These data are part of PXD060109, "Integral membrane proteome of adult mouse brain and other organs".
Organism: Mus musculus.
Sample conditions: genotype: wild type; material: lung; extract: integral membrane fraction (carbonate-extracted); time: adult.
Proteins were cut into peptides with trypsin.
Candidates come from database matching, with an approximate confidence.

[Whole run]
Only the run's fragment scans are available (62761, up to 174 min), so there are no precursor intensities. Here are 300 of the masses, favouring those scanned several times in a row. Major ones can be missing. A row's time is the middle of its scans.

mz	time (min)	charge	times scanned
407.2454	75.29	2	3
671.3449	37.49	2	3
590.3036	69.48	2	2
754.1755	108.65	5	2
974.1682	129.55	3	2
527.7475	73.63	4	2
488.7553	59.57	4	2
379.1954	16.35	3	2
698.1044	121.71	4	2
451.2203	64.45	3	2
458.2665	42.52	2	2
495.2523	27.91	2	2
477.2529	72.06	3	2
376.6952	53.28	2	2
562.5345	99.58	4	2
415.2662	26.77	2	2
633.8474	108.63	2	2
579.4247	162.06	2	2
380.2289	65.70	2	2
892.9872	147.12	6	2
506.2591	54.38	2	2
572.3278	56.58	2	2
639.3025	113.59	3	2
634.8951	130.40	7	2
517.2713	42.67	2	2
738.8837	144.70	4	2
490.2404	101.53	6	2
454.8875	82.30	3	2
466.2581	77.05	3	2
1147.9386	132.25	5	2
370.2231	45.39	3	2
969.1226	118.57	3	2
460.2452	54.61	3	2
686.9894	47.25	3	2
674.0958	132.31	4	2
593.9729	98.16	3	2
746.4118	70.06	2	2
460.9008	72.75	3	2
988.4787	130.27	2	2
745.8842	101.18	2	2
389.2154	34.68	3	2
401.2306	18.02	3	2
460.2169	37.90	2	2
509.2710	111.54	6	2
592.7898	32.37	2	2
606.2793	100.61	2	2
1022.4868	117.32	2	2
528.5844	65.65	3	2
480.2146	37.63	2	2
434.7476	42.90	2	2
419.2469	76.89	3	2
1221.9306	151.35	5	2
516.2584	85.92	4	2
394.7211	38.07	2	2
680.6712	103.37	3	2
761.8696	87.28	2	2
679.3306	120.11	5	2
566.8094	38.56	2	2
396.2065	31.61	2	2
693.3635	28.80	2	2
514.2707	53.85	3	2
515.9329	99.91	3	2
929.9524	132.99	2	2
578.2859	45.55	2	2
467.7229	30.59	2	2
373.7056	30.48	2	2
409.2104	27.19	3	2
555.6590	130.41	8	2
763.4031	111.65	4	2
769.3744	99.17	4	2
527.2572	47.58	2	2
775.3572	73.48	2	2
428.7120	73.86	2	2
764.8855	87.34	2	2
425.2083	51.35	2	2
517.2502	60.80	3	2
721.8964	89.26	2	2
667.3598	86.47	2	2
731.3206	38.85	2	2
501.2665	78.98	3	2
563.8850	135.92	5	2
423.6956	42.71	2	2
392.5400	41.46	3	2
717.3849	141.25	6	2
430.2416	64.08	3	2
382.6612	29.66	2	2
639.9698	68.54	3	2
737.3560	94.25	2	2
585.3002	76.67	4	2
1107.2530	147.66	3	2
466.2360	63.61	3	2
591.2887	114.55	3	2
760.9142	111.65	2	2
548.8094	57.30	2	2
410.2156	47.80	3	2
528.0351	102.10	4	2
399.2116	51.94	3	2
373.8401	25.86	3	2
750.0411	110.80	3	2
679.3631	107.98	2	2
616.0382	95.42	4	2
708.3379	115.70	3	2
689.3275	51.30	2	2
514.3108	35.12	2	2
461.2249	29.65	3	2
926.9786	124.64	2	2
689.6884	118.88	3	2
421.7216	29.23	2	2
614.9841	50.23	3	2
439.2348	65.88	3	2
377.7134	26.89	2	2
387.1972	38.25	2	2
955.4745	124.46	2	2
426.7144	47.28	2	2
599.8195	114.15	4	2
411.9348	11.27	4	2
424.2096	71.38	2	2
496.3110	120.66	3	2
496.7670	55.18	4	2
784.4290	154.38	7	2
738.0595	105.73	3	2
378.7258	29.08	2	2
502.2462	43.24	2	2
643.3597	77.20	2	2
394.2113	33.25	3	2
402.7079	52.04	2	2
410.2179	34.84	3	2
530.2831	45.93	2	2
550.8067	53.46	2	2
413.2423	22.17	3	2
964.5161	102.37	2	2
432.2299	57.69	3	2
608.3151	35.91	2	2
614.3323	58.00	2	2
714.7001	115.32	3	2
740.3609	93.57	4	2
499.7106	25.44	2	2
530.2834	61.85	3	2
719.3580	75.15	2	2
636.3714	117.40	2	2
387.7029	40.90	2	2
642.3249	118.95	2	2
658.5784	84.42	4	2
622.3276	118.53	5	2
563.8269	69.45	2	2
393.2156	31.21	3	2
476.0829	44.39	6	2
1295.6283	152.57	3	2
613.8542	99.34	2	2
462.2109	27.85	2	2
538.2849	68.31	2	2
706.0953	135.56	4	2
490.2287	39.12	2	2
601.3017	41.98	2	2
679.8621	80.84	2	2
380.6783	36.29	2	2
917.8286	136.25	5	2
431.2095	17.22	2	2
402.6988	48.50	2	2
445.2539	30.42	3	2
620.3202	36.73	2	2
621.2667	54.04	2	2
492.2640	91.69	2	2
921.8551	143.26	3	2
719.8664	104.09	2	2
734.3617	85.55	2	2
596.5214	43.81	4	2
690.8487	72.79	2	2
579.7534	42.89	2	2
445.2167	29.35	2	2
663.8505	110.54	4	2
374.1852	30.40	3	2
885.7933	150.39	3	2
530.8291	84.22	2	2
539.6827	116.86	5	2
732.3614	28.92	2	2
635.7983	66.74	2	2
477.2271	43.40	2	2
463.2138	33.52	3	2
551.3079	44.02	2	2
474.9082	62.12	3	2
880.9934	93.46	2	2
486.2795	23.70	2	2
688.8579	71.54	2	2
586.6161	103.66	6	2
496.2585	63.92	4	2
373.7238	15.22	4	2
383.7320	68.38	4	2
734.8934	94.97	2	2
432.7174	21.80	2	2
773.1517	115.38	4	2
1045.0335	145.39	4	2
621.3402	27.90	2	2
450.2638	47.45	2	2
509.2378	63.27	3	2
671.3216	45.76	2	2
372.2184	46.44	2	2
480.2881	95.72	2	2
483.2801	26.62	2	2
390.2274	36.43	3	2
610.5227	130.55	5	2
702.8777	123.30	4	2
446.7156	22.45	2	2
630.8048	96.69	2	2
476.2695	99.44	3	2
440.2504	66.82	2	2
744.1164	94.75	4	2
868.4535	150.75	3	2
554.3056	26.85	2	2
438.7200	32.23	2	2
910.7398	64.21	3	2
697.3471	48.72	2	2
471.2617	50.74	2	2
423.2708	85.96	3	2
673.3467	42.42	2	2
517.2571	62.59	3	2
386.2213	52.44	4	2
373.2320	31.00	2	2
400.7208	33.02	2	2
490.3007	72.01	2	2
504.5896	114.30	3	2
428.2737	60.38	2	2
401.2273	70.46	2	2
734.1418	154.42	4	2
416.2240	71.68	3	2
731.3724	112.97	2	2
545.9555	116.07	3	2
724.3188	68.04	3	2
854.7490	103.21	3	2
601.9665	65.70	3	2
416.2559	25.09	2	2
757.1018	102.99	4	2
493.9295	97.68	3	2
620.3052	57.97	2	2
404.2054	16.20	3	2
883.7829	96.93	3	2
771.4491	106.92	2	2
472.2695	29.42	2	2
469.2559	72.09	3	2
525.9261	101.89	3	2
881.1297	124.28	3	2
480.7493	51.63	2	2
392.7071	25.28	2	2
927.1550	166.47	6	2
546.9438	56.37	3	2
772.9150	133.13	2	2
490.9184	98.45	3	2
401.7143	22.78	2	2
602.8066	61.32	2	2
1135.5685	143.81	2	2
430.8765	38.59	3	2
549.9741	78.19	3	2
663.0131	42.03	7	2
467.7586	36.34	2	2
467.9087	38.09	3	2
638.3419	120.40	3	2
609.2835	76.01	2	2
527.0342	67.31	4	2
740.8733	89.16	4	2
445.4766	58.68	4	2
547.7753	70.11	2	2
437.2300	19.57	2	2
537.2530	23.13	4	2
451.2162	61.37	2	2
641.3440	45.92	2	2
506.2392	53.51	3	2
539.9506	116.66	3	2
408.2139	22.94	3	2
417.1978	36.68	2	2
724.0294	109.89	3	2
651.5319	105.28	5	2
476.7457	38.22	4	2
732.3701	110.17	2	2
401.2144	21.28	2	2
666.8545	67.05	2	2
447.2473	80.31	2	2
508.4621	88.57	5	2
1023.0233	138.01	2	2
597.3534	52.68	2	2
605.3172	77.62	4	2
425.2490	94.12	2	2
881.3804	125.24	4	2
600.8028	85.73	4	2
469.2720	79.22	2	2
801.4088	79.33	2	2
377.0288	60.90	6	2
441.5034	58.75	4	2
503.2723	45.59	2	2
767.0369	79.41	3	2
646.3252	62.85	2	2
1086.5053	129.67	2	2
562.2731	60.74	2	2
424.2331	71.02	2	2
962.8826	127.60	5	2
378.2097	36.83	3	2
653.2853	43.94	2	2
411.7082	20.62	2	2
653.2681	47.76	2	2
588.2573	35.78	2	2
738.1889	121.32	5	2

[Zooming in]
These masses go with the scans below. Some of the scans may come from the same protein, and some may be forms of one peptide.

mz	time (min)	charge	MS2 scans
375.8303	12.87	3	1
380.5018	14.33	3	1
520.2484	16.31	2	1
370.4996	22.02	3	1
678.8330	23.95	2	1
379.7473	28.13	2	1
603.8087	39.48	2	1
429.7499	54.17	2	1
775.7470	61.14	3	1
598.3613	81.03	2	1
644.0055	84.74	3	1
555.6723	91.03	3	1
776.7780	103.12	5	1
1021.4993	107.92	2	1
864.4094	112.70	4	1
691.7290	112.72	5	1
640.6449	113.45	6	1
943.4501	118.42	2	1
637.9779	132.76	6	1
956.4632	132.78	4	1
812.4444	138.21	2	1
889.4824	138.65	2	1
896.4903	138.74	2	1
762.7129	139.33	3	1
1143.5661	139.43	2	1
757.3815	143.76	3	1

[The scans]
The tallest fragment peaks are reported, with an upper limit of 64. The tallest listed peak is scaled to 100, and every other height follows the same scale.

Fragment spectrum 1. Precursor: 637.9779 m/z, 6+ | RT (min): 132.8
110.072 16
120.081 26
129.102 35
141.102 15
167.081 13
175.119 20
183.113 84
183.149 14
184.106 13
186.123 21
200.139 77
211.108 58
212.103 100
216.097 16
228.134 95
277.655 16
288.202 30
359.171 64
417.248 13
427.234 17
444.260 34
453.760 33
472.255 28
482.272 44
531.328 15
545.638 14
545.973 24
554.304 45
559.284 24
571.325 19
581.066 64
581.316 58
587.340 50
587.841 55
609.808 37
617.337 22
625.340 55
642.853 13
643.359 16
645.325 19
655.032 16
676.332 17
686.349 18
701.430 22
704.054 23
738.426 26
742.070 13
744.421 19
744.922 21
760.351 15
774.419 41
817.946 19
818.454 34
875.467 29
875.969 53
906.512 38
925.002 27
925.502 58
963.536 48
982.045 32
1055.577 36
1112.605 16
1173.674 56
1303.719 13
Putative peptide: NLSQILSDREEIAHHMQSTLDDATDDWGIKVER
Estimated probability: 90%
From: Stomatin (Stom, P54116)
What each peak is: 110.072 (imm(H)); 175.119 (y1); 200.139 (a2); 211.108 (b2-NH3); 228.134 (b2); 444.260 (y7^2); 531.328 (y4); 559.284 (y9^2); 609.808 (y10^2); 645.325 (y11^2); 701.430 (y6); 760.351 (y13^2)
Likely interfering peptide: LNPNFLVDFGKEPLGPALAHELR/4 at m/z 637.60, with 288.202 (y2); 417.248 (y3); 554.304 (y4); 625.340 (y5); 738.426 (y6); 906.512 (y8); 963.536 (y9); 1173.674 (y11)

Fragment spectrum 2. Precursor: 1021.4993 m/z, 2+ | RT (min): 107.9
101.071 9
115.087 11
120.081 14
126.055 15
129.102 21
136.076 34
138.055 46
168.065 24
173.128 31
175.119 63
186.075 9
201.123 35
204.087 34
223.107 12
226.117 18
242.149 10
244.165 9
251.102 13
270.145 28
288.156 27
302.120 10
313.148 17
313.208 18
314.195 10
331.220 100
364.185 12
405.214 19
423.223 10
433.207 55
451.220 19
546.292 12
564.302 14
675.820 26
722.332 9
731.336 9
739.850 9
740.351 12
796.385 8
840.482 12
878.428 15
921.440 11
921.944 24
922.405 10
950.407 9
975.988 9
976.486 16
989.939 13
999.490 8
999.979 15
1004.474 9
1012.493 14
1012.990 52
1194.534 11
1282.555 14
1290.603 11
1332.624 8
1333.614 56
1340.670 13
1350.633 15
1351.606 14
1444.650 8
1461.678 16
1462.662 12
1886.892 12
Putative peptide: SISYIQPNTVC[Carbamidomethyl]FWDRR
Estimated probability: 90%
From: Myeloid-associated differentiation marker (Myadm, O35682)
What each peak is: 101.071 (imm(Q)); 120.081 (imm(F)); 136.076 (imm(Y)); 173.128 (a2); 175.119 (y1); 201.123 (b2); 223.107 (SY-CO internal); 226.117 (QP internal); 242.149 (IQ internal); 251.102 (SY internal); 270.145 (b3-H2O); 288.156 (b3); 313.148 (PNT internal); 313.208 (y2-H2O); 314.195 (y2-NH3); 331.220 (y2); 364.185 (ISY internal); 405.214 (YIQ internal); 423.223 (a4); 433.207 (b4-H2O); 451.220 (b4); 546.292 (b5-H2O); 564.302 (b5); 675.820 (y10^2); 731.336 (y11-NH3^2); 739.850 (y11^2); 740.351 (y11^2+i); 796.385 (y12^2); 921.440 (y14^2); 922.405 (y6-NH3); 1012.493 (prec-H2O^2); 1012.990 (prec-NH3^2); 1332.624 (y10-H2O); 1333.614 (y10-NH3); 1350.633 (y10); 1461.678 (y11-NH3)

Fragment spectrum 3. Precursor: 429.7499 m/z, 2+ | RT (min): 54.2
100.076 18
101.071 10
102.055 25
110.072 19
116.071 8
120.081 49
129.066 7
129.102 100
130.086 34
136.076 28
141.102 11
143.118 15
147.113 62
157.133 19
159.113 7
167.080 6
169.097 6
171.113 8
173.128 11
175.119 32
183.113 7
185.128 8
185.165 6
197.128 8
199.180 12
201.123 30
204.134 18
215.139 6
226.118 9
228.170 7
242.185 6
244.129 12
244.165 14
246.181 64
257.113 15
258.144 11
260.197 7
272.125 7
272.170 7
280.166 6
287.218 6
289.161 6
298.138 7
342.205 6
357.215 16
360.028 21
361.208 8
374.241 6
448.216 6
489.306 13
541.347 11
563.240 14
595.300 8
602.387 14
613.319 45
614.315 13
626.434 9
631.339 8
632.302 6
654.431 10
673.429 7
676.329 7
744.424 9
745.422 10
Putative peptide: [Formyl]-VEIKDVK
Estimated probability: 90%
From: Stomatin (Stom, P54116)
What each peak is: 100.076 (a1); 102.055 (imm(E)); 129.102 (y1-H2O); 130.086 (y1-NH3); 147.113 (y1); 228.170 (y2-H2O); 246.181 (y2); 257.113 (b2); 342.205 (a3); 357.215 (y6-H2O^2); 361.208 (y3); 489.306 (y4); 602.387 (y5); 613.319 (b5)

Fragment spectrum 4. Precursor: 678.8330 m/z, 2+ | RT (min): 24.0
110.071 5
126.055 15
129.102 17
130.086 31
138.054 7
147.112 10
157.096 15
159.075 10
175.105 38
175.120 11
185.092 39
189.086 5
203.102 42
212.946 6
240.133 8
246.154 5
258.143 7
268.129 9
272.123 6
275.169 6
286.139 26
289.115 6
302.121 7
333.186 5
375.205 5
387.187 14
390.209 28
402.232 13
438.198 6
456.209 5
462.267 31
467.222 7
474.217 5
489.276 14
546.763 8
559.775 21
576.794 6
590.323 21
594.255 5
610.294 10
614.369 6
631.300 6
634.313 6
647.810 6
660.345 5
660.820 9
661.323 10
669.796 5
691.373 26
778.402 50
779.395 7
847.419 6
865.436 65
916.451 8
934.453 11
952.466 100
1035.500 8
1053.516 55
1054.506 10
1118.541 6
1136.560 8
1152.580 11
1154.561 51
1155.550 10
Putative peptide: TTTTSSSTTVGSAR
Estimated probability: 99%
From: Myeloid-associated differentiation marker (Myadm, O35682)
What each peak is: 129.102 (VG-CO internal); 157.096 (VG internal); 159.075 (SA internal); 175.105 (a2); 175.120 (y1); 185.092 (b2-H2O); 189.086 (TS internal); 203.102 (b2); 240.133 (TVG-H2O internal); 246.154 (y2); 258.143 (TVG internal); 286.139 (b3-H2O); 333.186 (y3); 387.187 (b4-H2O); 390.209 (y4); 474.217 (b5-H2O); 489.276 (y5); 590.323 (y6); 691.373 (y7); 778.402 (y8); 847.419 (y9-H2O); 865.436 (y9); 934.453 (y10-H2O); 952.466 (y10); 1035.500 (y11-H2O); 1053.516 (y11); 1136.560 (y12-H2O); 1154.561 (y12)

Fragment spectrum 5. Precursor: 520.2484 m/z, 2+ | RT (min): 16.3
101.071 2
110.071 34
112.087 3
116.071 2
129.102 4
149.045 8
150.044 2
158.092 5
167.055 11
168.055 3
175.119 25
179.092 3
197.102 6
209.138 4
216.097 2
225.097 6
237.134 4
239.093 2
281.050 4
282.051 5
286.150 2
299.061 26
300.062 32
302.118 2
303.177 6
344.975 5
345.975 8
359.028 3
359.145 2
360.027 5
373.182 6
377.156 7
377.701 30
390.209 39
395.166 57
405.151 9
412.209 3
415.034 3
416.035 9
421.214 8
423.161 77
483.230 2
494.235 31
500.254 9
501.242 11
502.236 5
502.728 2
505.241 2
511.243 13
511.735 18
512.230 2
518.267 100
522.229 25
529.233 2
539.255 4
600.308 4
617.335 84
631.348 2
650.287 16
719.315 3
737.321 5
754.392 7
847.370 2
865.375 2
Putative peptide: [Gln->pyro-Glu]-QSSHVQSQR
Estimated probability: 99%
From: Stomatin (Stom, P54116)
What each peak is: 101.071 (imm(Q)); 110.071 (imm(H)); 112.087 (imm(R-NH3)); 158.092 (y1-NH3); 175.119 (y1); 197.102 (SH-CO internal); 209.138 (HV-CO internal); 216.097 (QS internal); 225.097 (SH internal); 237.134 (HV internal); 286.150 (y2-NH3); 303.177 (y2); 373.182 (y3-NH3); 377.701 (y6^2); 390.209 (y3); 395.166 (a4); 405.151 (b4-H2O); 412.209 (y7-H2O^2); 421.214 (y7^2); 423.161 (b4); 494.235 (a5); 500.254 (y4-H2O); 501.242 (y4-NH3); 511.243 (prec-H2O^2); 511.735 (prec-NH3^2); 518.267 (y4); 522.229 (b5); 600.308 (y5-NH3); 617.335 (y5); 650.287 (b6); 719.315 (b7-H2O); 737.321 (b7); 754.392 (y6); 847.370 (b8-H2O); 865.375 (b8)

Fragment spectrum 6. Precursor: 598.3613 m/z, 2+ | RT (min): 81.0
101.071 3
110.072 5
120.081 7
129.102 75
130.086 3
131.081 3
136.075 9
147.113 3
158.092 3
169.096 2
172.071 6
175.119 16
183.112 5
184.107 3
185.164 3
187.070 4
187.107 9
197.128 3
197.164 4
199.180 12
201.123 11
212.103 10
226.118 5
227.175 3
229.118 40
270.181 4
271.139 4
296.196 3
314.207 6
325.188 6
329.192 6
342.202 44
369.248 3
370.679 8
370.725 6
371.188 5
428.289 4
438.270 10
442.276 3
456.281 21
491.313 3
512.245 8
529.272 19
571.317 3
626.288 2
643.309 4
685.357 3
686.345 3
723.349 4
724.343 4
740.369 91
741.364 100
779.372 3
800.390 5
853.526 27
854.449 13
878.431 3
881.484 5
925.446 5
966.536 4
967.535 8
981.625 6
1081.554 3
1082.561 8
Putative peptide: DVKLPVQLQR
Estimated probability: 90%
From: Stomatin (Stom, P54116)
What each peak is: 101.071 (imm(Q)); 158.092 (y1-NH3); 175.119 (y1); 187.107 (a2); 325.188 (b3-H2O); 370.725 (y6^2); 428.289 (a4); 438.270 (b4-H2O); 456.281 (b4); 491.313 (y8^2); 853.526 (y7); 981.625 (y8)
Likely interfering peptide: IDIIPNPQER/2 at m/z 597.83, with 229.118 (b2); 342.202 (b3); 529.272 (y4); 740.369 (y6); 966.536 (y8)

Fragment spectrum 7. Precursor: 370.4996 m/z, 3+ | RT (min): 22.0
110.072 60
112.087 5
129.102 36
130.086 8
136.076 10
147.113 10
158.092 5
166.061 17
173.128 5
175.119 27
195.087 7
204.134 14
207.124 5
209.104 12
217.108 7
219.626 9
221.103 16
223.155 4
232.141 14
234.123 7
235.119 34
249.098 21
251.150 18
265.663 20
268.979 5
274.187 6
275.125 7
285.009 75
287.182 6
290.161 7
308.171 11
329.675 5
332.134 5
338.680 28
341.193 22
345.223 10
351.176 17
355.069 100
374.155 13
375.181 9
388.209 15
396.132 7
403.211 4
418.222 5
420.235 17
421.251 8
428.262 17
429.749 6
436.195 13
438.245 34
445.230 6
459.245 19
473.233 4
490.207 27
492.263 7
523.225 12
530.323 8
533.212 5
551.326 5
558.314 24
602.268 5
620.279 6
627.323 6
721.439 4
Putative peptide: RSMDPSC[Carbamidomethyl]TR
Estimated probability: 90%
From: Myeloid-associated differentiation marker (Myadm, O35682)
What each peak is: 112.087 (imm(R-NH3)); 158.092 (y1-NH3); 175.119 (y1); 375.181 (b3); 436.195 (y3); 490.207 (b4); 523.225 (y4); 602.268 (y5-H2O); 620.279 (y5)

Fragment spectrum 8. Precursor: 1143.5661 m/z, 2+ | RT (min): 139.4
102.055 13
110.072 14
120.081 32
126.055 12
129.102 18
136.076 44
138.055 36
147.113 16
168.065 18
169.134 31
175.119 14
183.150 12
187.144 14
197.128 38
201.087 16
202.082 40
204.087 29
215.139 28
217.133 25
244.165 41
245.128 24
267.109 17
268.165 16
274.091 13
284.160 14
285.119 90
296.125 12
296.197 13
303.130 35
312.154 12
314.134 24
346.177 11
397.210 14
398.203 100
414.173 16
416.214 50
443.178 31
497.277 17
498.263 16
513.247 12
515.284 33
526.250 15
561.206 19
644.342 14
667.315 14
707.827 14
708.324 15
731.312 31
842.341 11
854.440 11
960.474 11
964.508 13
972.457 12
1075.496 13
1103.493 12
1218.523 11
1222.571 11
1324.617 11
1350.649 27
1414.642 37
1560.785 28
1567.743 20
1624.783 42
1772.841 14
Putative peptide: NSTIVFPLPVDMLQGIM[Oxidation]GSNH
Estimated probability: 99%
From: Stomatin (Stom, P54116)
What each peak is: 110.072 (imm(H)); 120.081 (imm(F)); 169.134 (PV-CO internal); 187.144 (TI-CO internal); 197.128 (PV internal); 202.082 (b2); 215.139 (TI internal); 217.133 (FP-CO internal); 245.128 (FP internal); 285.119 (b3-H2O); 303.130 (b3); 312.154 (PVD internal); 398.203 (b4-H2O); 414.173 (y4); 416.214 (b4); 497.277 (b5-H2O); 515.284 (b5); 561.206 (y5); 644.342 (b6-H2O); 667.315 (y7-CH4SO); 707.827 (y13^2); 708.324 (y13^2+i); 731.312 (y7); 842.341 (y8-NH3); 972.457 (y9); 1103.493 (y10); 1218.523 (y11); 1350.649 (y13-CH4SO); 1414.642 (y13); 1560.785 (y15-CH4SO); 1624.783 (y15)

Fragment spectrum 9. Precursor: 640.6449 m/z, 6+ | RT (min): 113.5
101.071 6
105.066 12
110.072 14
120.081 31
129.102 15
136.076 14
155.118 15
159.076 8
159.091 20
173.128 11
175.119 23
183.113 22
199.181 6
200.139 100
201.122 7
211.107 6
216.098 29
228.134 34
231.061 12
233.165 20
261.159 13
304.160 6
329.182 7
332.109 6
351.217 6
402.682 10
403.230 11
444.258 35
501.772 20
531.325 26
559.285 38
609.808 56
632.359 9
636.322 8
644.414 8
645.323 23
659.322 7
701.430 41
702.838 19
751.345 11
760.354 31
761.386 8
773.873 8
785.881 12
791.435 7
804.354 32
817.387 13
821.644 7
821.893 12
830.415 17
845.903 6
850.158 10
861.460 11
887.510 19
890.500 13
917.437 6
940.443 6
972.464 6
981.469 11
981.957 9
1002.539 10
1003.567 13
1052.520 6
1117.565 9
Against scan 1, this peptide measures about 16.00 Da heavier. The peaks in common include that scan's y1, y4, y6, y7^2, y9^2, y10^2, y11^2 and y13^2.
Putative peptide: NLSQILSDREEIAHHM[Oxidation]QSTLDDATDDWGIKVER
Estimated probability: 90%
From: Stomatin (Stom, P54116)
What each peak is: 101.071 (imm(Q)); 110.072 (imm(H)); 159.091 (imm(W)); 173.128 (LS-CO internal); 175.119 (y1); 183.113 (LS-H2O internal); 200.139 (a2); 201.122 (LS internal); 211.107 (b2-NH3); 216.098 (SQ internal); 228.134 (b2); 231.061 (DD internal); 304.160 (y2); 329.182 (LSQ internal); 332.109 (TDD internal); 351.217 (y6^2); 403.230 (y3); 444.258 (y7^2); 501.772 (y8^2); 531.325 (y4); 559.285 (y9^2); 609.808 (y10^2); 636.322 (y11-H2O^2); 644.414 (y5); 645.323 (y11^2); 701.430 (y6); 702.838 (y12^2); 751.345 (y13-H2O^2); 760.354 (y13^2); 887.510 (y7); 1002.539 (y8); 1117.565 (y9)

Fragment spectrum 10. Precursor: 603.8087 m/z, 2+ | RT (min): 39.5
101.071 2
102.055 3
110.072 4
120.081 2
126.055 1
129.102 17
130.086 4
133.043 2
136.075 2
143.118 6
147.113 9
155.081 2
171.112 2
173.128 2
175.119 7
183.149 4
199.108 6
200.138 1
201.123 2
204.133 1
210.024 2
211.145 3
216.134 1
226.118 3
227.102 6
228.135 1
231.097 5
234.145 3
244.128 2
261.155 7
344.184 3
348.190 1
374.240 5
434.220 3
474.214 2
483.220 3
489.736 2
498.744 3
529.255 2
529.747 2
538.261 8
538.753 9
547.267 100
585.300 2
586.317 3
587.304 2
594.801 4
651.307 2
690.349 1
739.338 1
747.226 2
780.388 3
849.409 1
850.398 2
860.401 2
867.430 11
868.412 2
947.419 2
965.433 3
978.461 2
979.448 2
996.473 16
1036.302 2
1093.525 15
Putative peptide: IPESFRENSK
Estimated probability: 99%
From: Stomatin (Stom, P54116)
What each peak is: 102.055 (imm(E)); 120.081 (imm(F)); 129.102 (y1-H2O); 130.086 (y1-NH3); 147.113 (y1); 183.149 (a2); 199.108 (PE-CO internal); 211.145 (b2); 216.134 (y2-H2O); 227.102 (PE internal); 234.145 (y2); 348.190 (y3); 434.220 (y7^2); 489.736 (y8-H2O^2); 498.744 (y8^2); 538.261 (y9-H2O^2); 538.753 (y9-NH3^2); 547.267 (y9^2); 594.801 (prec-H2O^2); 850.398 (y7-NH3); 867.430 (y7); 978.461 (y8-H2O); 979.448 (y8-NH3); 996.473 (y8); 1093.525 (y9)

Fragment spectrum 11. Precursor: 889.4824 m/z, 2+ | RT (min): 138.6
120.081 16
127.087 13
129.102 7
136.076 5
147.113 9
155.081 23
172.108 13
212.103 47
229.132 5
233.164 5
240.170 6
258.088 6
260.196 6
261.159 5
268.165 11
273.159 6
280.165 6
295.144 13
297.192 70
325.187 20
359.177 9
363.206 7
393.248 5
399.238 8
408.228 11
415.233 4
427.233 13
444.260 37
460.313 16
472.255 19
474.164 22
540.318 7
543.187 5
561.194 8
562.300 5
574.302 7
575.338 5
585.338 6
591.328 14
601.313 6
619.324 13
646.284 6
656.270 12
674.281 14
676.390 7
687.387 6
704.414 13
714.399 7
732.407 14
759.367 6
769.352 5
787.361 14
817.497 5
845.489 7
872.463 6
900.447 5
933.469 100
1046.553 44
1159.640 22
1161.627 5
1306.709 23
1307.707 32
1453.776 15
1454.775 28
Putative peptide: GPGLFFILPC[Carbamidomethyl]TDSLIK
Estimated probability: 99%
From: Stomatin (Stom, P54116)
What each peak is: 120.081 (imm(F)); 127.087 (a2); 129.102 (y1-H2O); 147.113 (y1); 155.081 (b2); 212.103 (b3); 233.164 (LF-CO internal); 258.088 (PC[Carbamidomethyl] internal); 260.196 (y2); 261.159 (LF internal); 268.165 (PGL internal); 295.144 (FF internal); 297.192 (a4); 325.187 (b4); 408.228 (LFF internal); 415.233 (PGLF internal); 444.260 (a5); 460.313 (y4); 472.255 (b5); 474.164 (PC[Carbamidomethyl]TD internal); 561.194 (PC[Carbamidomethyl]TDS internal); 562.300 (PGLFF internal); 575.338 (y5); 591.328 (a6); 601.313 (b6-H2O); 619.324 (b6); 674.281 (PC[Carbamidomethyl]TDSL internal); 676.390 (y6); 704.414 (a7); 714.399 (b7-H2O); 732.407 (b7); 817.497 (a8); 845.489 (b8); 933.469 (y8); 1046.553 (y9); 1159.640 (y10); 1306.709 (y11); 1307.707 (y11+i); 1453.776 (y12)

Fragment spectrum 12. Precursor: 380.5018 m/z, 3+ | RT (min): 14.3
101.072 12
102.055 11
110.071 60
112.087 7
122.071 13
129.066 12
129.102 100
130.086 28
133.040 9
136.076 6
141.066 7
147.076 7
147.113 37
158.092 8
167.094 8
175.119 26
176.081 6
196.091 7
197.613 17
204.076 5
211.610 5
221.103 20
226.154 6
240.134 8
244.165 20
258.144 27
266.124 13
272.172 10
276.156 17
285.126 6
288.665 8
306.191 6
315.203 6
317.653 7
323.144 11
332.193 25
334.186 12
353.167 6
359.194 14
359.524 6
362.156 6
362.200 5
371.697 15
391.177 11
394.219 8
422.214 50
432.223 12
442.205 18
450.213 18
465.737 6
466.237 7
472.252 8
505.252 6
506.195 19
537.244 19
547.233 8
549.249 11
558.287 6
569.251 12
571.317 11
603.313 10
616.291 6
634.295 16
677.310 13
Putative peptide: RSM[Oxidation]DPSC[Propionamide]TR
Estimated probability: 40%
From: Myeloid-associated differentiation marker (Myadm, O35682), if the peptide is right
What each peak is: 112.087 (imm(R-NH3)); 158.092 (y1-NH3); 175.119 (y1); 196.091 (b3^2); 317.653 (y5^2); 391.177 (b3); 442.205 (b4-CH4SO); 450.213 (y3); 506.195 (b4); 537.244 (y4); 616.291 (y5-H2O); 634.295 (y5)

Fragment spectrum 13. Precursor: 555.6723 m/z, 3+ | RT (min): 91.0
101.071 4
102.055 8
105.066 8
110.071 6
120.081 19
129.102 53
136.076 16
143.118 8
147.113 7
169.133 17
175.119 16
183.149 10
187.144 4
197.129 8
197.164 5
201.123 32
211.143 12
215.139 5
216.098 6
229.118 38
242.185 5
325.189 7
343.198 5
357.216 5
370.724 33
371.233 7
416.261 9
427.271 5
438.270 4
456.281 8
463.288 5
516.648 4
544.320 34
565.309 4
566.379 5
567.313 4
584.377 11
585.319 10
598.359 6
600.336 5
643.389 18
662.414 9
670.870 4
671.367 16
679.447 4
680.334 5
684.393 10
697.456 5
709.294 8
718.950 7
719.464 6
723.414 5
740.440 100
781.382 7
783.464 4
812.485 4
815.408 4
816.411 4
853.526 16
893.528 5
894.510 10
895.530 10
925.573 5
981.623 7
Against scan 6, this peptide measures about 469.29 Da heavier. The peaks in common include scan 6's y1, y6^2, y7 and y8. Shifted by that mass: scan 6's b4 to 925.573 (b8 here).
Putative peptide: VEIKDVKLPVQLQR
Estimated probability: 99%
From: Stomatin (Stom, P54116)
What each peak is: 101.071 (imm(Q)); 102.055 (imm(E)); 169.133 (PV-CO internal); 175.119 (y1); 183.149 (LP-CO internal); 197.129 (PV internal); 201.123 (a2); 211.143 (LP internal); 229.118 (b2); 242.185 (IK internal); 325.189 (PVQ internal); 343.198 (KDV internal); 357.216 (IKD internal); 370.724 (y6^2); 416.261 (y3); 427.271 (y7^2); 438.270 (LPVQ internal); 456.281 (IKDV internal); 463.288 (b8^2); 544.320 (y4); 567.313 (b5-H2O); 585.319 (b5); 598.359 (y10^2); 643.389 (y5); 662.414 (y11^2); 684.393 (b6); 718.950 (y12^2); 723.414 (y6-NH3); 740.440 (y6); 783.464 (y13^2); 812.485 (b7); 853.526 (y7); 925.573 (b8); 981.623 (y8)

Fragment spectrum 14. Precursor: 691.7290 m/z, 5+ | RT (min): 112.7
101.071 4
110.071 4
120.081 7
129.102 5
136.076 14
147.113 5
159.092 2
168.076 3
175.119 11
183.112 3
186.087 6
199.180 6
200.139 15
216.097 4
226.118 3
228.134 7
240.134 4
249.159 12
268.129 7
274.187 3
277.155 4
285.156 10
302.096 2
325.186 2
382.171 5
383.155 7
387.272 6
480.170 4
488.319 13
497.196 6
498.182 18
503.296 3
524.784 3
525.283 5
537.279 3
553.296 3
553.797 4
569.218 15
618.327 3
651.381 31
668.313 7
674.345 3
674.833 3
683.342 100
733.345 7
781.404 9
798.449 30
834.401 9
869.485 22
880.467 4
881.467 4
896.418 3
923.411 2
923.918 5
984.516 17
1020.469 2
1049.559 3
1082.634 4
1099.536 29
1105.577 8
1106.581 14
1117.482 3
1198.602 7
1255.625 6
Against scan 9, this peptide measures about 384.22 Da lighter. Shared peaks include scan 9's b2. Shifted by that mass: scan 9's y4 to 147.113 (y1 here), y7 to 503.296 (y4 here), y8 to 618.327 (y5 here), y9 to 733.345 (y6 here).
Putative peptide: NLSQILSDREEIAHHM[Oxidation]QSTLDDATDDWGIK
Estimated probability: 60%
From: Stomatin (Stom, P54116), if the peptide is right
What each peak is: 101.071 (imm(Q)); 110.071 (imm(H)); 129.102 (y1-H2O); 147.113 (y1); 159.092 (imm(W)); 200.139 (a2); 228.134 (b2); 503.296 (y4); 618.327 (y5); 651.381 (b6-H2O); 733.345 (y6); 834.401 (y7); 1020.469 (y9); 1117.482 (y10-H2O)
Likely interfering peptide: YLGPAVLMQAYR/2 at m/z 691.37, with 175.119 (y1); 277.155 (b2); 537.279 (y4); 781.404 (y6); 880.467 (y7); 1105.577 (y10)

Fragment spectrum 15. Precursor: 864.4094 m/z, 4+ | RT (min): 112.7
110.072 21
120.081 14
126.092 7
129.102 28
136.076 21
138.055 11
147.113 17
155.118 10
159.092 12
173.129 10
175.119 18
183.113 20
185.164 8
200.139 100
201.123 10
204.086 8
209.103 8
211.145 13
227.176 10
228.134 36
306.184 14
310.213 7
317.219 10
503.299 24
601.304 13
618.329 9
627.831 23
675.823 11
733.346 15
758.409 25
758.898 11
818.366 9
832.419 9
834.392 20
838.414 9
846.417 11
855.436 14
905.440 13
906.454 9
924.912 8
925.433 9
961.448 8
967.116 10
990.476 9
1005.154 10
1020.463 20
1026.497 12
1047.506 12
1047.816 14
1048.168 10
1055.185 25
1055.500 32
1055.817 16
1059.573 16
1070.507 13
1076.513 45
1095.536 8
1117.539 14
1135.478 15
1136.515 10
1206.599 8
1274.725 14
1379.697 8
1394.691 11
Relative to scan 9, this peptide measures about 384.22 Da lighter. Shared peaks include that scan's b2. Moved by the same mass: scan 9's y4 to 147.113 (y1 here), y6 to 317.219 (y3 here), y7 to 503.299 (y4 here), y8 to 618.329 (y5 here), y9 to 733.346 (y6 here).
Putative peptide: NLSQILSDREEIAHHM[Oxidation]QSTLDDATDDWGIK
Estimated probability: 90%
From: Stomatin (Stom, P54116)
What each peak is: 110.072 (imm(H)); 129.102 (y1-H2O); 147.113 (y1); 159.092 (imm(W)); 173.129 (LS-CO internal); 183.113 (LS-H2O internal); 200.139 (a2); 201.123 (LS internal); 209.103 (AH internal); 227.176 (IL internal); 228.134 (b2); 317.219 (y3); 503.299 (y4); 601.304 (y5-NH3); 618.329 (y5); 733.346 (y6); 834.392 (y7); 905.440 (y8); 924.912 (y16^2); 967.116 (y25^3); 1020.463 (y9); 1047.506 (y27^3); 1076.513 (y28^3); 1095.536 (b19-NH3^2); 1135.478 (y10)

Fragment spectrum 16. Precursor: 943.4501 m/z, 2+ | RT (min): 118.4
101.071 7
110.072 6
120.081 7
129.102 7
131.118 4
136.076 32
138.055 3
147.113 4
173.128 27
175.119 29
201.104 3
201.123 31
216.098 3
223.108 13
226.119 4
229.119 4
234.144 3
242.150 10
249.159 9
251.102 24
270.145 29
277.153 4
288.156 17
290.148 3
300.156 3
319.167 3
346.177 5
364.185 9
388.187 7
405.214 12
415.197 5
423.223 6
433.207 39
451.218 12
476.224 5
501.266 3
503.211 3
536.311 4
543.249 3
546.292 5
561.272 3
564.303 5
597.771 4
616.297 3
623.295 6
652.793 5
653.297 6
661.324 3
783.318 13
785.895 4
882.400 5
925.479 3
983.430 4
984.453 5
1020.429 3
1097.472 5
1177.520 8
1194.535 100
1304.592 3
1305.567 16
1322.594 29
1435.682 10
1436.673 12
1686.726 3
Compared with scan 2, this peptide measures about 156.10 Da lighter. The peaks in common include scan 2's b2, b3, b4, b5 and y1. Shifted by that mass, divided by the ion's charge: scan 2's y10 to 1194.535 (y9 here), y10^2 to 597.771 (y9^2 here).
Putative peptide: SISYIQPNTVC[Carbamidomethyl]FWDR
Estimated probability: 99%
From: Myeloid-associated differentiation marker (Myadm, O35682)
What each peak is: 101.071 (imm(Q)); 120.081 (imm(F)); 136.076 (imm(Y)); 173.128 (a2); 175.119 (y1); 201.123 (b2); 216.098 (NT internal); 223.108 (SY-CO internal); 226.119 (QP internal); 242.150 (IQ internal); 249.159 (YI-CO internal); 251.102 (SY internal); 270.145 (b3-H2O); 277.153 (YI internal); 288.156 (b3); 290.148 (y2); 346.177 (ISY-H2O internal); 364.185 (ISY internal); 405.214 (YIQ internal); 423.223 (a4); 433.207 (b4-H2O); 451.218 (b4); 476.224 (y3); 536.311 (a5); 546.292 (b5-H2O); 564.303 (b5); 597.771 (y9^2); 623.295 (y4); 652.793 (y10-H2O^2); 653.297 (y10-H2O^2+i); 783.318 (y5); 882.400 (y6); 983.430 (y7); 1097.472 (y8); 1177.520 (y9-NH3); 1194.535 (y9); 1304.592 (y10-H2O); 1305.567 (y10-NH3); 1322.594 (y10); 1435.682 (y11)

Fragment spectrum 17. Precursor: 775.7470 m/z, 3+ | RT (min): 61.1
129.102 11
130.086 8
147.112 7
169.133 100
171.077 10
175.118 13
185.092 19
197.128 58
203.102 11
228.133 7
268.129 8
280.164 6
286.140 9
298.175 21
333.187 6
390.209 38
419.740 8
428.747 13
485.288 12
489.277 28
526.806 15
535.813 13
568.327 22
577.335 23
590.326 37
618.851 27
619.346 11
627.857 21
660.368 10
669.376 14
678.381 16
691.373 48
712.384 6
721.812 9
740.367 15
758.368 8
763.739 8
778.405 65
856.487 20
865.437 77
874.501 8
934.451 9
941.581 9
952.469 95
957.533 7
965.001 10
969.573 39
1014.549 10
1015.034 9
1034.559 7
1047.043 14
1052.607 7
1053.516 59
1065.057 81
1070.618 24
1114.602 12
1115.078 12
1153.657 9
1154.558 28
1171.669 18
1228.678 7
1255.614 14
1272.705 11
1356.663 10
Relative to scan 4, the neutral mass is about 968.57 Da heavier. Shared peaks include scan 4's y5, y6, y7, y8, y9, y10, y11 and y12. Moved by the same mass: scan 4's b2 to 1171.669 (b11 here).
Putative peptide: PVTVTRTTITTTTSSSTTVGSAR
Estimated probability: 99%
From: Myeloid-associated differentiation marker (Myadm, O35682)
What each peak is: 169.133 (a2); 175.118 (y1); 185.092 (TT-H2O internal); 197.128 (b2); 203.102 (TT internal); 280.164 (b3-H2O); 298.175 (b3); 333.187 (y3); 390.209 (y4); 419.740 (b8-H2O^2); 428.747 (b8^2); 485.288 (b9^2); 489.277 (y5); 526.806 (b10-H2O^2); 535.813 (b10^2); 577.335 (b11-H2O^2); 590.326 (y6); 627.857 (b12-H2O^2); 678.381 (b13-H2O^2); 691.373 (y7); 778.405 (y8); 856.487 (b8); 865.437 (y9); 934.451 (y10-H2O); 941.581 (a9); 952.469 (y10); 965.001 (y19^2); 969.573 (b9); 1052.607 (b10-H2O); 1053.516 (y11); 1065.057 (y21^2); 1070.618 (b10); 1153.657 (b11-H2O); 1154.558 (y12); 1171.669 (b11); 1255.614 (y13); 1272.705 (b12); 1356.663 (y14)

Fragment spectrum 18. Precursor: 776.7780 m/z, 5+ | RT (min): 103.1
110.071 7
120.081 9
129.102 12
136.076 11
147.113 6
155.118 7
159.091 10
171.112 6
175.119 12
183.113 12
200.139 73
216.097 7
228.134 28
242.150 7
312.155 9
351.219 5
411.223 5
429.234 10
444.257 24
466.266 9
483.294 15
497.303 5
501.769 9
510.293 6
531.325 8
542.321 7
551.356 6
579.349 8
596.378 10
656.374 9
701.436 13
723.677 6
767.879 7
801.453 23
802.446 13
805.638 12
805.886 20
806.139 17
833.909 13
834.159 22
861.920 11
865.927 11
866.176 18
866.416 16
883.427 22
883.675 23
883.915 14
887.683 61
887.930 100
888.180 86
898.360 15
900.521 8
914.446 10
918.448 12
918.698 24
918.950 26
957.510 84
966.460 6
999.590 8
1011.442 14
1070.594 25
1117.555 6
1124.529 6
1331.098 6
Putative peptide: NLSQILSDREEIAH[Carbamidomethyl]HMQSTLDDATDDWGIKVER
Estimated probability: 15%
Next best: NLSQILSDREEIAHH[Carbamidomethyl]MQSTLDDATDDWGIKVER, 15%
These differ only in where the modification sits.
From: Stomatin (Stom, P54116), if the peptide is right
What each peak is (best match): 110.071 (imm(H)); 159.091 (imm(W)); 175.119 (y1); 200.139 (a2); 228.134 (b2); 351.219 (y6^2); 444.257 (y7^2); 501.769 (y8^2); 531.325 (y4); 701.436 (y6); 966.460 (b16^2); 1117.555 (y9); 1124.529 (b19^2)

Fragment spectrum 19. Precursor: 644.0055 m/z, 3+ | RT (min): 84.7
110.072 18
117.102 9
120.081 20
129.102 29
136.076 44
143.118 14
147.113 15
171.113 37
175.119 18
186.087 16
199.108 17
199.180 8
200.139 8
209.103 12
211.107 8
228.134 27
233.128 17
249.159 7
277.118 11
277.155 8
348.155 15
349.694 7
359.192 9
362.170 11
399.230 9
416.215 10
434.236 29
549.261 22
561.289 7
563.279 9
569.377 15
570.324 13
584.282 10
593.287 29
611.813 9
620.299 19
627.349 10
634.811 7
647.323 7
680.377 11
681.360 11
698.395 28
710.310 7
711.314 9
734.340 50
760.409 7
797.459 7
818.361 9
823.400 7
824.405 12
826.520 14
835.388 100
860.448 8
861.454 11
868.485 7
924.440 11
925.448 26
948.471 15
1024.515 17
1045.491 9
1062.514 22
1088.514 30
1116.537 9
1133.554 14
Putative peptide: VQNATLAVANITNADSATR
Estimated probability: 99%
From: Stomatin (Stom, P54116)
What each peak is: 143.118 (AV-CO internal); 171.113 (AV internal); 175.119 (y1); 186.087 (NA internal); 200.139 (a2); 211.107 (b2-NH3); 228.134 (b2); 434.236 (y4); 549.261 (y5); 620.299 (y6); 627.349 (b6); 680.377 (b7-H2O); 681.360 (b7-NH3); 734.340 (y7); 797.459 (b8); 818.361 (y8-NH3); 835.388 (y8); 868.485 (b9); 948.471 (y9); 1045.491 (y10-NH3); 1062.514 (y10); 1116.537 (y11-NH3); 1133.554 (y11)
Likely interfering peptide: TPYTIM[Oxidation]FGPDK/2 at m/z 643.31, with 147.113 (y1); 199.108 (b2); 359.192 (y3); 362.170 (b3); 416.215 (y4); 563.279 (y5); 823.400 (y7)

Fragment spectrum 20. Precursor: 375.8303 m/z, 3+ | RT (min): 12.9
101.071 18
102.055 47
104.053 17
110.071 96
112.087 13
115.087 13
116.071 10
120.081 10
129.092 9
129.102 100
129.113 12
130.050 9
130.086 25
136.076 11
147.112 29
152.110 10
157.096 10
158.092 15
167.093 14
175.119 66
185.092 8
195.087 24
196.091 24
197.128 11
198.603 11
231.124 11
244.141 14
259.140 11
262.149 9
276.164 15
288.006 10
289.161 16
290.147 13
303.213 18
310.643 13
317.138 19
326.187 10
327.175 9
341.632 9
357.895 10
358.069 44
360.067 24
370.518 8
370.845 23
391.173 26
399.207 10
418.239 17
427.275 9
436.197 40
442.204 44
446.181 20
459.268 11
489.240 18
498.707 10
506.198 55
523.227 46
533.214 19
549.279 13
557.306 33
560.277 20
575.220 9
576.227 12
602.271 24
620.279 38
Compared with scan 7, this peptide measures about 15.99 Da heavier. Shared peaks include that scan's y1, y3, y4 and y5. Moved by the same mass: scan 7's b3 to 391.173, b4 to 506.198.
Putative peptide: RSM[Oxidation]DPSC[Carbamidomethyl]TR
Estimated probability: 99%
From: Myeloid-associated differentiation marker (Myadm, O35682)
What each peak is: 104.053 (imm(M)); 112.087 (imm(R-NH3)); 129.113 (a1); 158.092 (y1-NH3); 175.119 (y1); 196.091 (b3^2); 244.141 (b2); 259.140 (y2-NH3); 276.164 (y2); 310.643 (y5^2); 327.175 (b3-CH4SO); 391.173 (b3); 436.197 (y3); 442.204 (b4-CH4SO); 506.198 (b4); 523.227 (y4); 602.271 (y5-H2O); 620.279 (y5)
Likely interfering peptide: RC[Carbamidomethyl]EEMDRK/3 at m/z 375.17, with 147.112 (y1); 303.213 (y2); 317.138 (b2); 418.239 (y3); 446.181 (b3); 549.279 (y4); 575.220 (b4)

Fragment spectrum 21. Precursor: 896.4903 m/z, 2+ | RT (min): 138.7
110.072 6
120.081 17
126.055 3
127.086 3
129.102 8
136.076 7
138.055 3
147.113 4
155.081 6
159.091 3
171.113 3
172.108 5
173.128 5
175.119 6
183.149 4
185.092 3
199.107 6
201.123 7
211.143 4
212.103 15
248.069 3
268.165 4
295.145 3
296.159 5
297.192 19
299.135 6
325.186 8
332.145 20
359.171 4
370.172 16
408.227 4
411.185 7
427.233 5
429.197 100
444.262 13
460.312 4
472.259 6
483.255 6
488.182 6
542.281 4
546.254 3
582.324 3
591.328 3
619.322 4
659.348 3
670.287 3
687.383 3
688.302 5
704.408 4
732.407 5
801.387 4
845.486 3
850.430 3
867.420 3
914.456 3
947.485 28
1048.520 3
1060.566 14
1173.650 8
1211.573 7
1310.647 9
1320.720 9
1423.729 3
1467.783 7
Relative to scan 11, the neutral mass is about 14.02 Da heavier. Recurring here: scan 11's b3, b4, b5, b6, b7, b8, y1 and y4. Moved by the same mass: that scan's y8 to 947.485, y9 to 1060.566, y10 to 1173.650, y11 to 1320.720, y12 to 1467.783.
Putative peptide: GPGLFFILPC[Propionamide]TDSLIK
Estimated probability: 70%
From: Stomatin (Stom, P54116), if the peptide is right
What each peak is: 120.081 (imm(F)); 127.086 (a2); 129.102 (y1-H2O); 147.113 (y1); 155.081 (b2); 212.103 (b3); 268.165 (PGL internal); 297.192 (a4); 325.186 (b4); 408.227 (LFF internal); 444.262 (a5); 460.312 (y4); 472.259 (b5); 488.182 (PC[Propionamide]TD internal); 591.328 (a6); 619.322 (b6); 704.408 (a7); 732.407 (b7); 845.486 (b8); 850.430 (y7); 947.485 (y8); 1060.566 (y9); 1173.650 (y10); 1320.720 (y11); 1467.783 (y12)

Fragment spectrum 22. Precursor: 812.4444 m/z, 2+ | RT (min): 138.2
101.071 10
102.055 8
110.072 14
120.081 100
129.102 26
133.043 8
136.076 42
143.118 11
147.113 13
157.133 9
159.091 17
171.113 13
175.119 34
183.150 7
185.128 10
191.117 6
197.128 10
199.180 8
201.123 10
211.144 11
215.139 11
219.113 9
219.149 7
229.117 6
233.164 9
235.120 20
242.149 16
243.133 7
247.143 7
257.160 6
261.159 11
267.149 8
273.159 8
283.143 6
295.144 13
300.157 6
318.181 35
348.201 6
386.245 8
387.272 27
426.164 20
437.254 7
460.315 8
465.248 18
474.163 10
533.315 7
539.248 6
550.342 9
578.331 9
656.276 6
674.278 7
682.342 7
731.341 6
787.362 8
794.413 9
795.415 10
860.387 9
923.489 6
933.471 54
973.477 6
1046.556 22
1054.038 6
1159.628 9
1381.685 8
Against scan 11, this peptide measures about 154.08 Da lighter. The peaks in common include that scan's y1, y4, y8, y9 and y10. Moved by the same mass: scan 11's b4 to 171.113 (b2 here), b5 to 318.181 (b3 here), b6 to 465.248 (b4 here), b7 to 578.331 (b5 here).
Putative peptide: GLFFILPC[Carbamidomethyl]TDSLIK
Estimated probability: 99%
From: Stomatin (Stom, P54116)
What each peak is: 120.081 (imm(F)); 129.102 (y1-H2O); 133.043 (imm(C(cam))); 143.118 (a2); 147.113 (y1); 171.113 (b2); 318.181 (b3); 437.254 (a4); 460.315 (y4); 465.248 (b4); 474.163 (PC[Carbamidomethyl]TD internal); 550.342 (a5); 578.331 (b5); 674.278 (PC[Carbamidomethyl]TDSL internal); 933.471 (y8); 1046.556 (y9); 1159.628 (y10)

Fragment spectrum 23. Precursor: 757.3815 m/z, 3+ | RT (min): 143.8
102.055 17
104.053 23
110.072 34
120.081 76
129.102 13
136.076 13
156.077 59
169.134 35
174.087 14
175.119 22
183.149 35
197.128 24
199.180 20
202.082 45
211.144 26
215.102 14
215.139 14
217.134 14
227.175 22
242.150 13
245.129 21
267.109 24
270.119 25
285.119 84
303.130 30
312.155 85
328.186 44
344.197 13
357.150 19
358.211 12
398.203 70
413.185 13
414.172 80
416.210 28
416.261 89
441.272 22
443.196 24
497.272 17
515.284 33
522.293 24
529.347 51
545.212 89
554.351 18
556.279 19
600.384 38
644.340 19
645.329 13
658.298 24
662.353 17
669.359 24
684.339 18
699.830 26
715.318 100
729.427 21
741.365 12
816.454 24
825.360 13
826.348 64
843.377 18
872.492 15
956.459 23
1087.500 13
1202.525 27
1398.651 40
Against scan 8, this peptide measures about 15.99 Da lighter. Shared peaks include that scan's b2, b3, b4, b5 and y4. Moved by the same mass: that scan's y5 to 545.212, y7 to 715.318, y9 to 956.459, y10 to 1087.500, y11 to 1202.525.
Putative peptide: NSTIVFPLPVDMLQGIMGSNH
Estimated probability: 99%
From: Stomatin (Stom, P54116)
What each peak is: 104.053 (imm(M)); 110.072 (imm(H)); 120.081 (imm(F)); 156.077 (y1); 169.134 (PV-CO internal); 174.087 (a2); 183.149 (PL-CO internal); 197.128 (PV internal); 202.082 (b2); 211.144 (PL internal); 215.102 (VD internal); 215.139 (TI internal); 217.134 (FP-CO internal); 242.150 (LQ internal); 245.129 (FP internal); 270.119 (y2); 285.119 (b3-H2O); 303.130 (b3); 312.155 (PVD internal); 344.197 (VFP internal); 357.150 (y3); 358.211 (FPL internal); 398.203 (b4-H2O); 413.185 (y8-H2O^2); 414.172 (y4); 416.210 (b4); 443.196 (PVDM internal); 497.272 (b5-H2O); 515.284 (b5); 522.293 (PLPVD internal); 545.212 (y5); 556.279 (PVDML internal); 644.340 (b6-H2O); 645.329 (b6-NH3); 658.298 (y6); 662.353 (b6); 684.339 (PVDMLQ internal); 699.830 (y13^2); 715.318 (y7); 825.360 (y8-H2O); 826.348 (y8-NH3); 843.377 (y8); 872.492 (b8); 956.459 (y9); 1087.500 (y10); 1202.525 (y11); 1398.651 (y13)

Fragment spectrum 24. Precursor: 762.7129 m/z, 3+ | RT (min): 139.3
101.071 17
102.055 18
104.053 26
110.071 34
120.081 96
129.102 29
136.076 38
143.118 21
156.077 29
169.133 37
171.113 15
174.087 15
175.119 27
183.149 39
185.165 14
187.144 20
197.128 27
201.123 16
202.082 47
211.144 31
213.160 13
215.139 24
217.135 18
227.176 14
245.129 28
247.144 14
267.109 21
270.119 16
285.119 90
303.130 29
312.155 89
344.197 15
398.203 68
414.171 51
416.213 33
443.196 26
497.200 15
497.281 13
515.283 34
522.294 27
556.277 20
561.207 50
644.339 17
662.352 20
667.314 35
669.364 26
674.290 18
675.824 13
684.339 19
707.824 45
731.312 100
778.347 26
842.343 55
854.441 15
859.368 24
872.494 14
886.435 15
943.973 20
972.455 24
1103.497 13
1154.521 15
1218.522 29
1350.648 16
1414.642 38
Same neutral mass as scan 8, at another charge and at about the same time. The peaks in common include that scan's y4, y5, y7, y9, y10, y11, y13 and y13^2.
Putative peptide: NSTIVFPLPVDMLQGIM[Oxidation]GSNH
Estimated probability: 99%
From: Stomatin (Stom, P54116)
What each peak is: 101.071 (imm(Q)); 104.053 (imm(M)); 110.071 (imm(H)); 120.081 (imm(F)); 143.118 (GI-CO internal); 156.077 (y1); 169.133 (PV-CO internal); 171.113 (GI internal); 174.087 (a2); 183.149 (PL-CO internal); 185.165 (IV-CO internal); 187.144 (TI-CO internal); 197.128 (PV internal); 202.082 (b2); 211.144 (PL internal); 213.160 (IV internal); 215.139 (TI internal); 217.135 (FP-CO internal); 245.129 (FP internal); 247.144 (VF internal); 270.119 (y2); 285.119 (b3-H2O); 303.130 (b3); 312.155 (PVD internal); 344.197 (VFP internal); 398.203 (b4-H2O); 414.171 (y4); 416.213 (b4); 443.196 (PVDM internal); 515.283 (b5); 522.294 (PLPVD internal); 556.277 (PVDML internal); 561.207 (y5); 644.339 (b6-H2O); 662.352 (b6); 667.314 (y7-CH4SO); 674.290 (y6); 675.824 (y13-CH4SO^2); 684.339 (PVDMLQ internal); 707.824 (y13^2); 731.312 (y7); 842.343 (y8-NH3); 859.368 (y8); 872.494 (b8); 886.435 (y16^2); 972.455 (y9); 1103.497 (y10); 1154.521 (y11-CH4SO); 1218.522 (y11); 1350.648 (y13-CH4SO); 1414.642 (y13)

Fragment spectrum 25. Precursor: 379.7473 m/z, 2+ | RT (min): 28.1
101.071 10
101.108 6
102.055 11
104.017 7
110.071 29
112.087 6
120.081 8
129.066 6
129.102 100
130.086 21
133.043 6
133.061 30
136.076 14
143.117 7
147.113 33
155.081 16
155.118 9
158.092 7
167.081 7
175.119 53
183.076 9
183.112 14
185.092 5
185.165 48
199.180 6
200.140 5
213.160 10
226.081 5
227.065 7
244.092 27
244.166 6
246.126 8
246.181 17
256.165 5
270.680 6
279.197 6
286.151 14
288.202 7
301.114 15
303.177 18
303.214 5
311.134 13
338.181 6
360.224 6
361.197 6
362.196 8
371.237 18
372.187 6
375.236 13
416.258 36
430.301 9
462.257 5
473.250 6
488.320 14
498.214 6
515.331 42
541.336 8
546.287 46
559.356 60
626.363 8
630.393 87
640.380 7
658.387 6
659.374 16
Putative peptide: KAALLSR
Estimated probability: 98%
From: Mitochondria-eating protein (Spata18, Q0P557)
What each peak is: 101.108 (a1); 112.087 (imm(R-NH3)); 158.092 (y1-NH3); 175.119 (y1); 183.112 (b2-NH3); 200.140 (b2); 256.165 (AAL internal); 371.237 (prec-NH3^2); 375.236 (y3); 488.320 (y4); 559.356 (y5); 630.393 (y6)

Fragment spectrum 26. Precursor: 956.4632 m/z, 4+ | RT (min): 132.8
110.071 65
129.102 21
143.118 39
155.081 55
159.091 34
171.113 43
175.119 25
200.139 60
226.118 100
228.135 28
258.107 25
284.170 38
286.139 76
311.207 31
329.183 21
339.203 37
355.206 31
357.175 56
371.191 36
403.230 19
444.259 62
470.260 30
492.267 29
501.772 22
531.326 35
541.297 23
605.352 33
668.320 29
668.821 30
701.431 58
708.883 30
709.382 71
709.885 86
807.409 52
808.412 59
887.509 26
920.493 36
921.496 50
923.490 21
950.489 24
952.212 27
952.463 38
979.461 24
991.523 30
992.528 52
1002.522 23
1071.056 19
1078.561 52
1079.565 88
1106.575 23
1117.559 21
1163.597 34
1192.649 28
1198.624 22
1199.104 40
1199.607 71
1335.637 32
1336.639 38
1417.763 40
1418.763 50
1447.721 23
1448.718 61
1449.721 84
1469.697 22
The same neutral mass as scan 1, at another charge and at about the same time. Shared peaks include that scan's b2, y1, y4, y6 and y7^2.
Putative peptide: NLSQILSDREEIAHHMQSTLDDATDDWGIKVER
Estimated probability: 90%
From: Stomatin (Stom, P54116)
What each peak is: 110.071 (imm(H)); 159.091 (imm(W)); 175.119 (y1); 200.139 (a2); 228.135 (b2); 329.183 (LSQ internal); 403.230 (y3); 444.259 (y7^2); 501.772 (y8^2); 531.326 (y4); 701.431 (y6); 887.509 (y7); 952.212 (prec-NH3^4); 952.463 (prec-NH3^4+i); 1117.559 (y9)
Likely interfering peptide: VADALANAAGHLDDLPGALSALSDLHAHK/3 at m/z 955.16, with 171.113 (b2); 284.170 (y2); 286.139 (b3); 355.206 (y3); 357.175 (b4); 470.260 (b5); 492.267 (y4); 541.297 (b6); 605.352 (y5); 807.409 (y7); 920.493 (y8); 1078.561 (y10); 1447.721 (b15)

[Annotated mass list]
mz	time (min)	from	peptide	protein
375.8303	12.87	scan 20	RSM[Oxidation]DPSC[Carbamidomethyl]TR	Myadm
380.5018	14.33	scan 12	RSM[Oxidation]DPSC[Propionamide]TR (only a guess)	Myadm, if the peptide is right
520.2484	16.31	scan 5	[Gln->pyro-Glu]-QSSHVQSQR	Stom
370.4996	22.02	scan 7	RSMDPSC[Carbamidomethyl]TR	Myadm
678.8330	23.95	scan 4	TTTTSSSTTVGSAR	Myadm
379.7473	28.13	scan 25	KAALLSR	Spata18
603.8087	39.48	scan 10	IPESFRENSK	Stom
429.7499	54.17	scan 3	[Formyl]-VEIKDVK	Stom
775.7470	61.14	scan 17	PVTVTRTTITTTTSSSTTVGSAR	Myadm
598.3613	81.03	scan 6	DVKLPVQLQR	Stom
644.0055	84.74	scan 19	VQNATLAVANITNADSATR	Stom
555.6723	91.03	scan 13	VEIKDVKLPVQLQR	Stom
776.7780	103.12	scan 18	NLSQILSDREEIAH[Carbamidomethyl]HMQSTLDDATDDWGIKVER (only a guess)	Stom, if the peptide is right
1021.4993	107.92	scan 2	SISYIQPNTVC[Carbamidomethyl]FWDRR	Myadm
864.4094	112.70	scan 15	NLSQILSDREEIAHHM[Oxidation]QSTLDDATDDWGIK	Stom
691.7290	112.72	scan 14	NLSQILSDREEIAHHM[Oxidation]QSTLDDATDDWGIK (uncertain)	Stom, if the peptide is right
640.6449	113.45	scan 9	NLSQILSDREEIAHHM[Oxidation]QSTLDDATDDWGIKVER	Stom
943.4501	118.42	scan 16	SISYIQPNTVC[Carbamidomethyl]FWDR	Myadm
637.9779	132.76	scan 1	NLSQILSDREEIAHHMQSTLDDATDDWGIKVER	Stom
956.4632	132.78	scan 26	NLSQILSDREEIAHHMQSTLDDATDDWGIKVER	Stom
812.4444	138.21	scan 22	GLFFILPC[Carbamidomethyl]TDSLIK	Stom
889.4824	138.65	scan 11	GPGLFFILPC[Carbamidomethyl]TDSLIK	Stom
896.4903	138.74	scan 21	GPGLFFILPC[Propionamide]TDSLIK (uncertain)	Stom, if the peptide is right
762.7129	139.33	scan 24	NSTIVFPLPVDMLQGIM[Oxidation]GSNH	Stom
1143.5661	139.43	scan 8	NSTIVFPLPVDMLQGIM[Oxidation]GSNH	Stom
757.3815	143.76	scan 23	NSTIVFPLPVDMLQGIMGSNH	Stom

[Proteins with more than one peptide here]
- Scans 1, 3, 5, 6, 8, 9, 10, 11, 13, 15, 19, 22, 23, 24 and 26: 11 peptides of Stomatin (Stom, P54116). These scans cover residues 6-24, 78-93, 126-144, 159-205 and 264-284 of its 284 residues. Scans 14, 18 and 21 may belong here too.
- Scans 2, 4, 7, 16, 17 and 20: 5 peptides of Myeloid-associated differentiation marker (Myadm, O35682). These scans cover residues 2-24 and 267-291 of its 320 residues. Scan 12 may belong here too.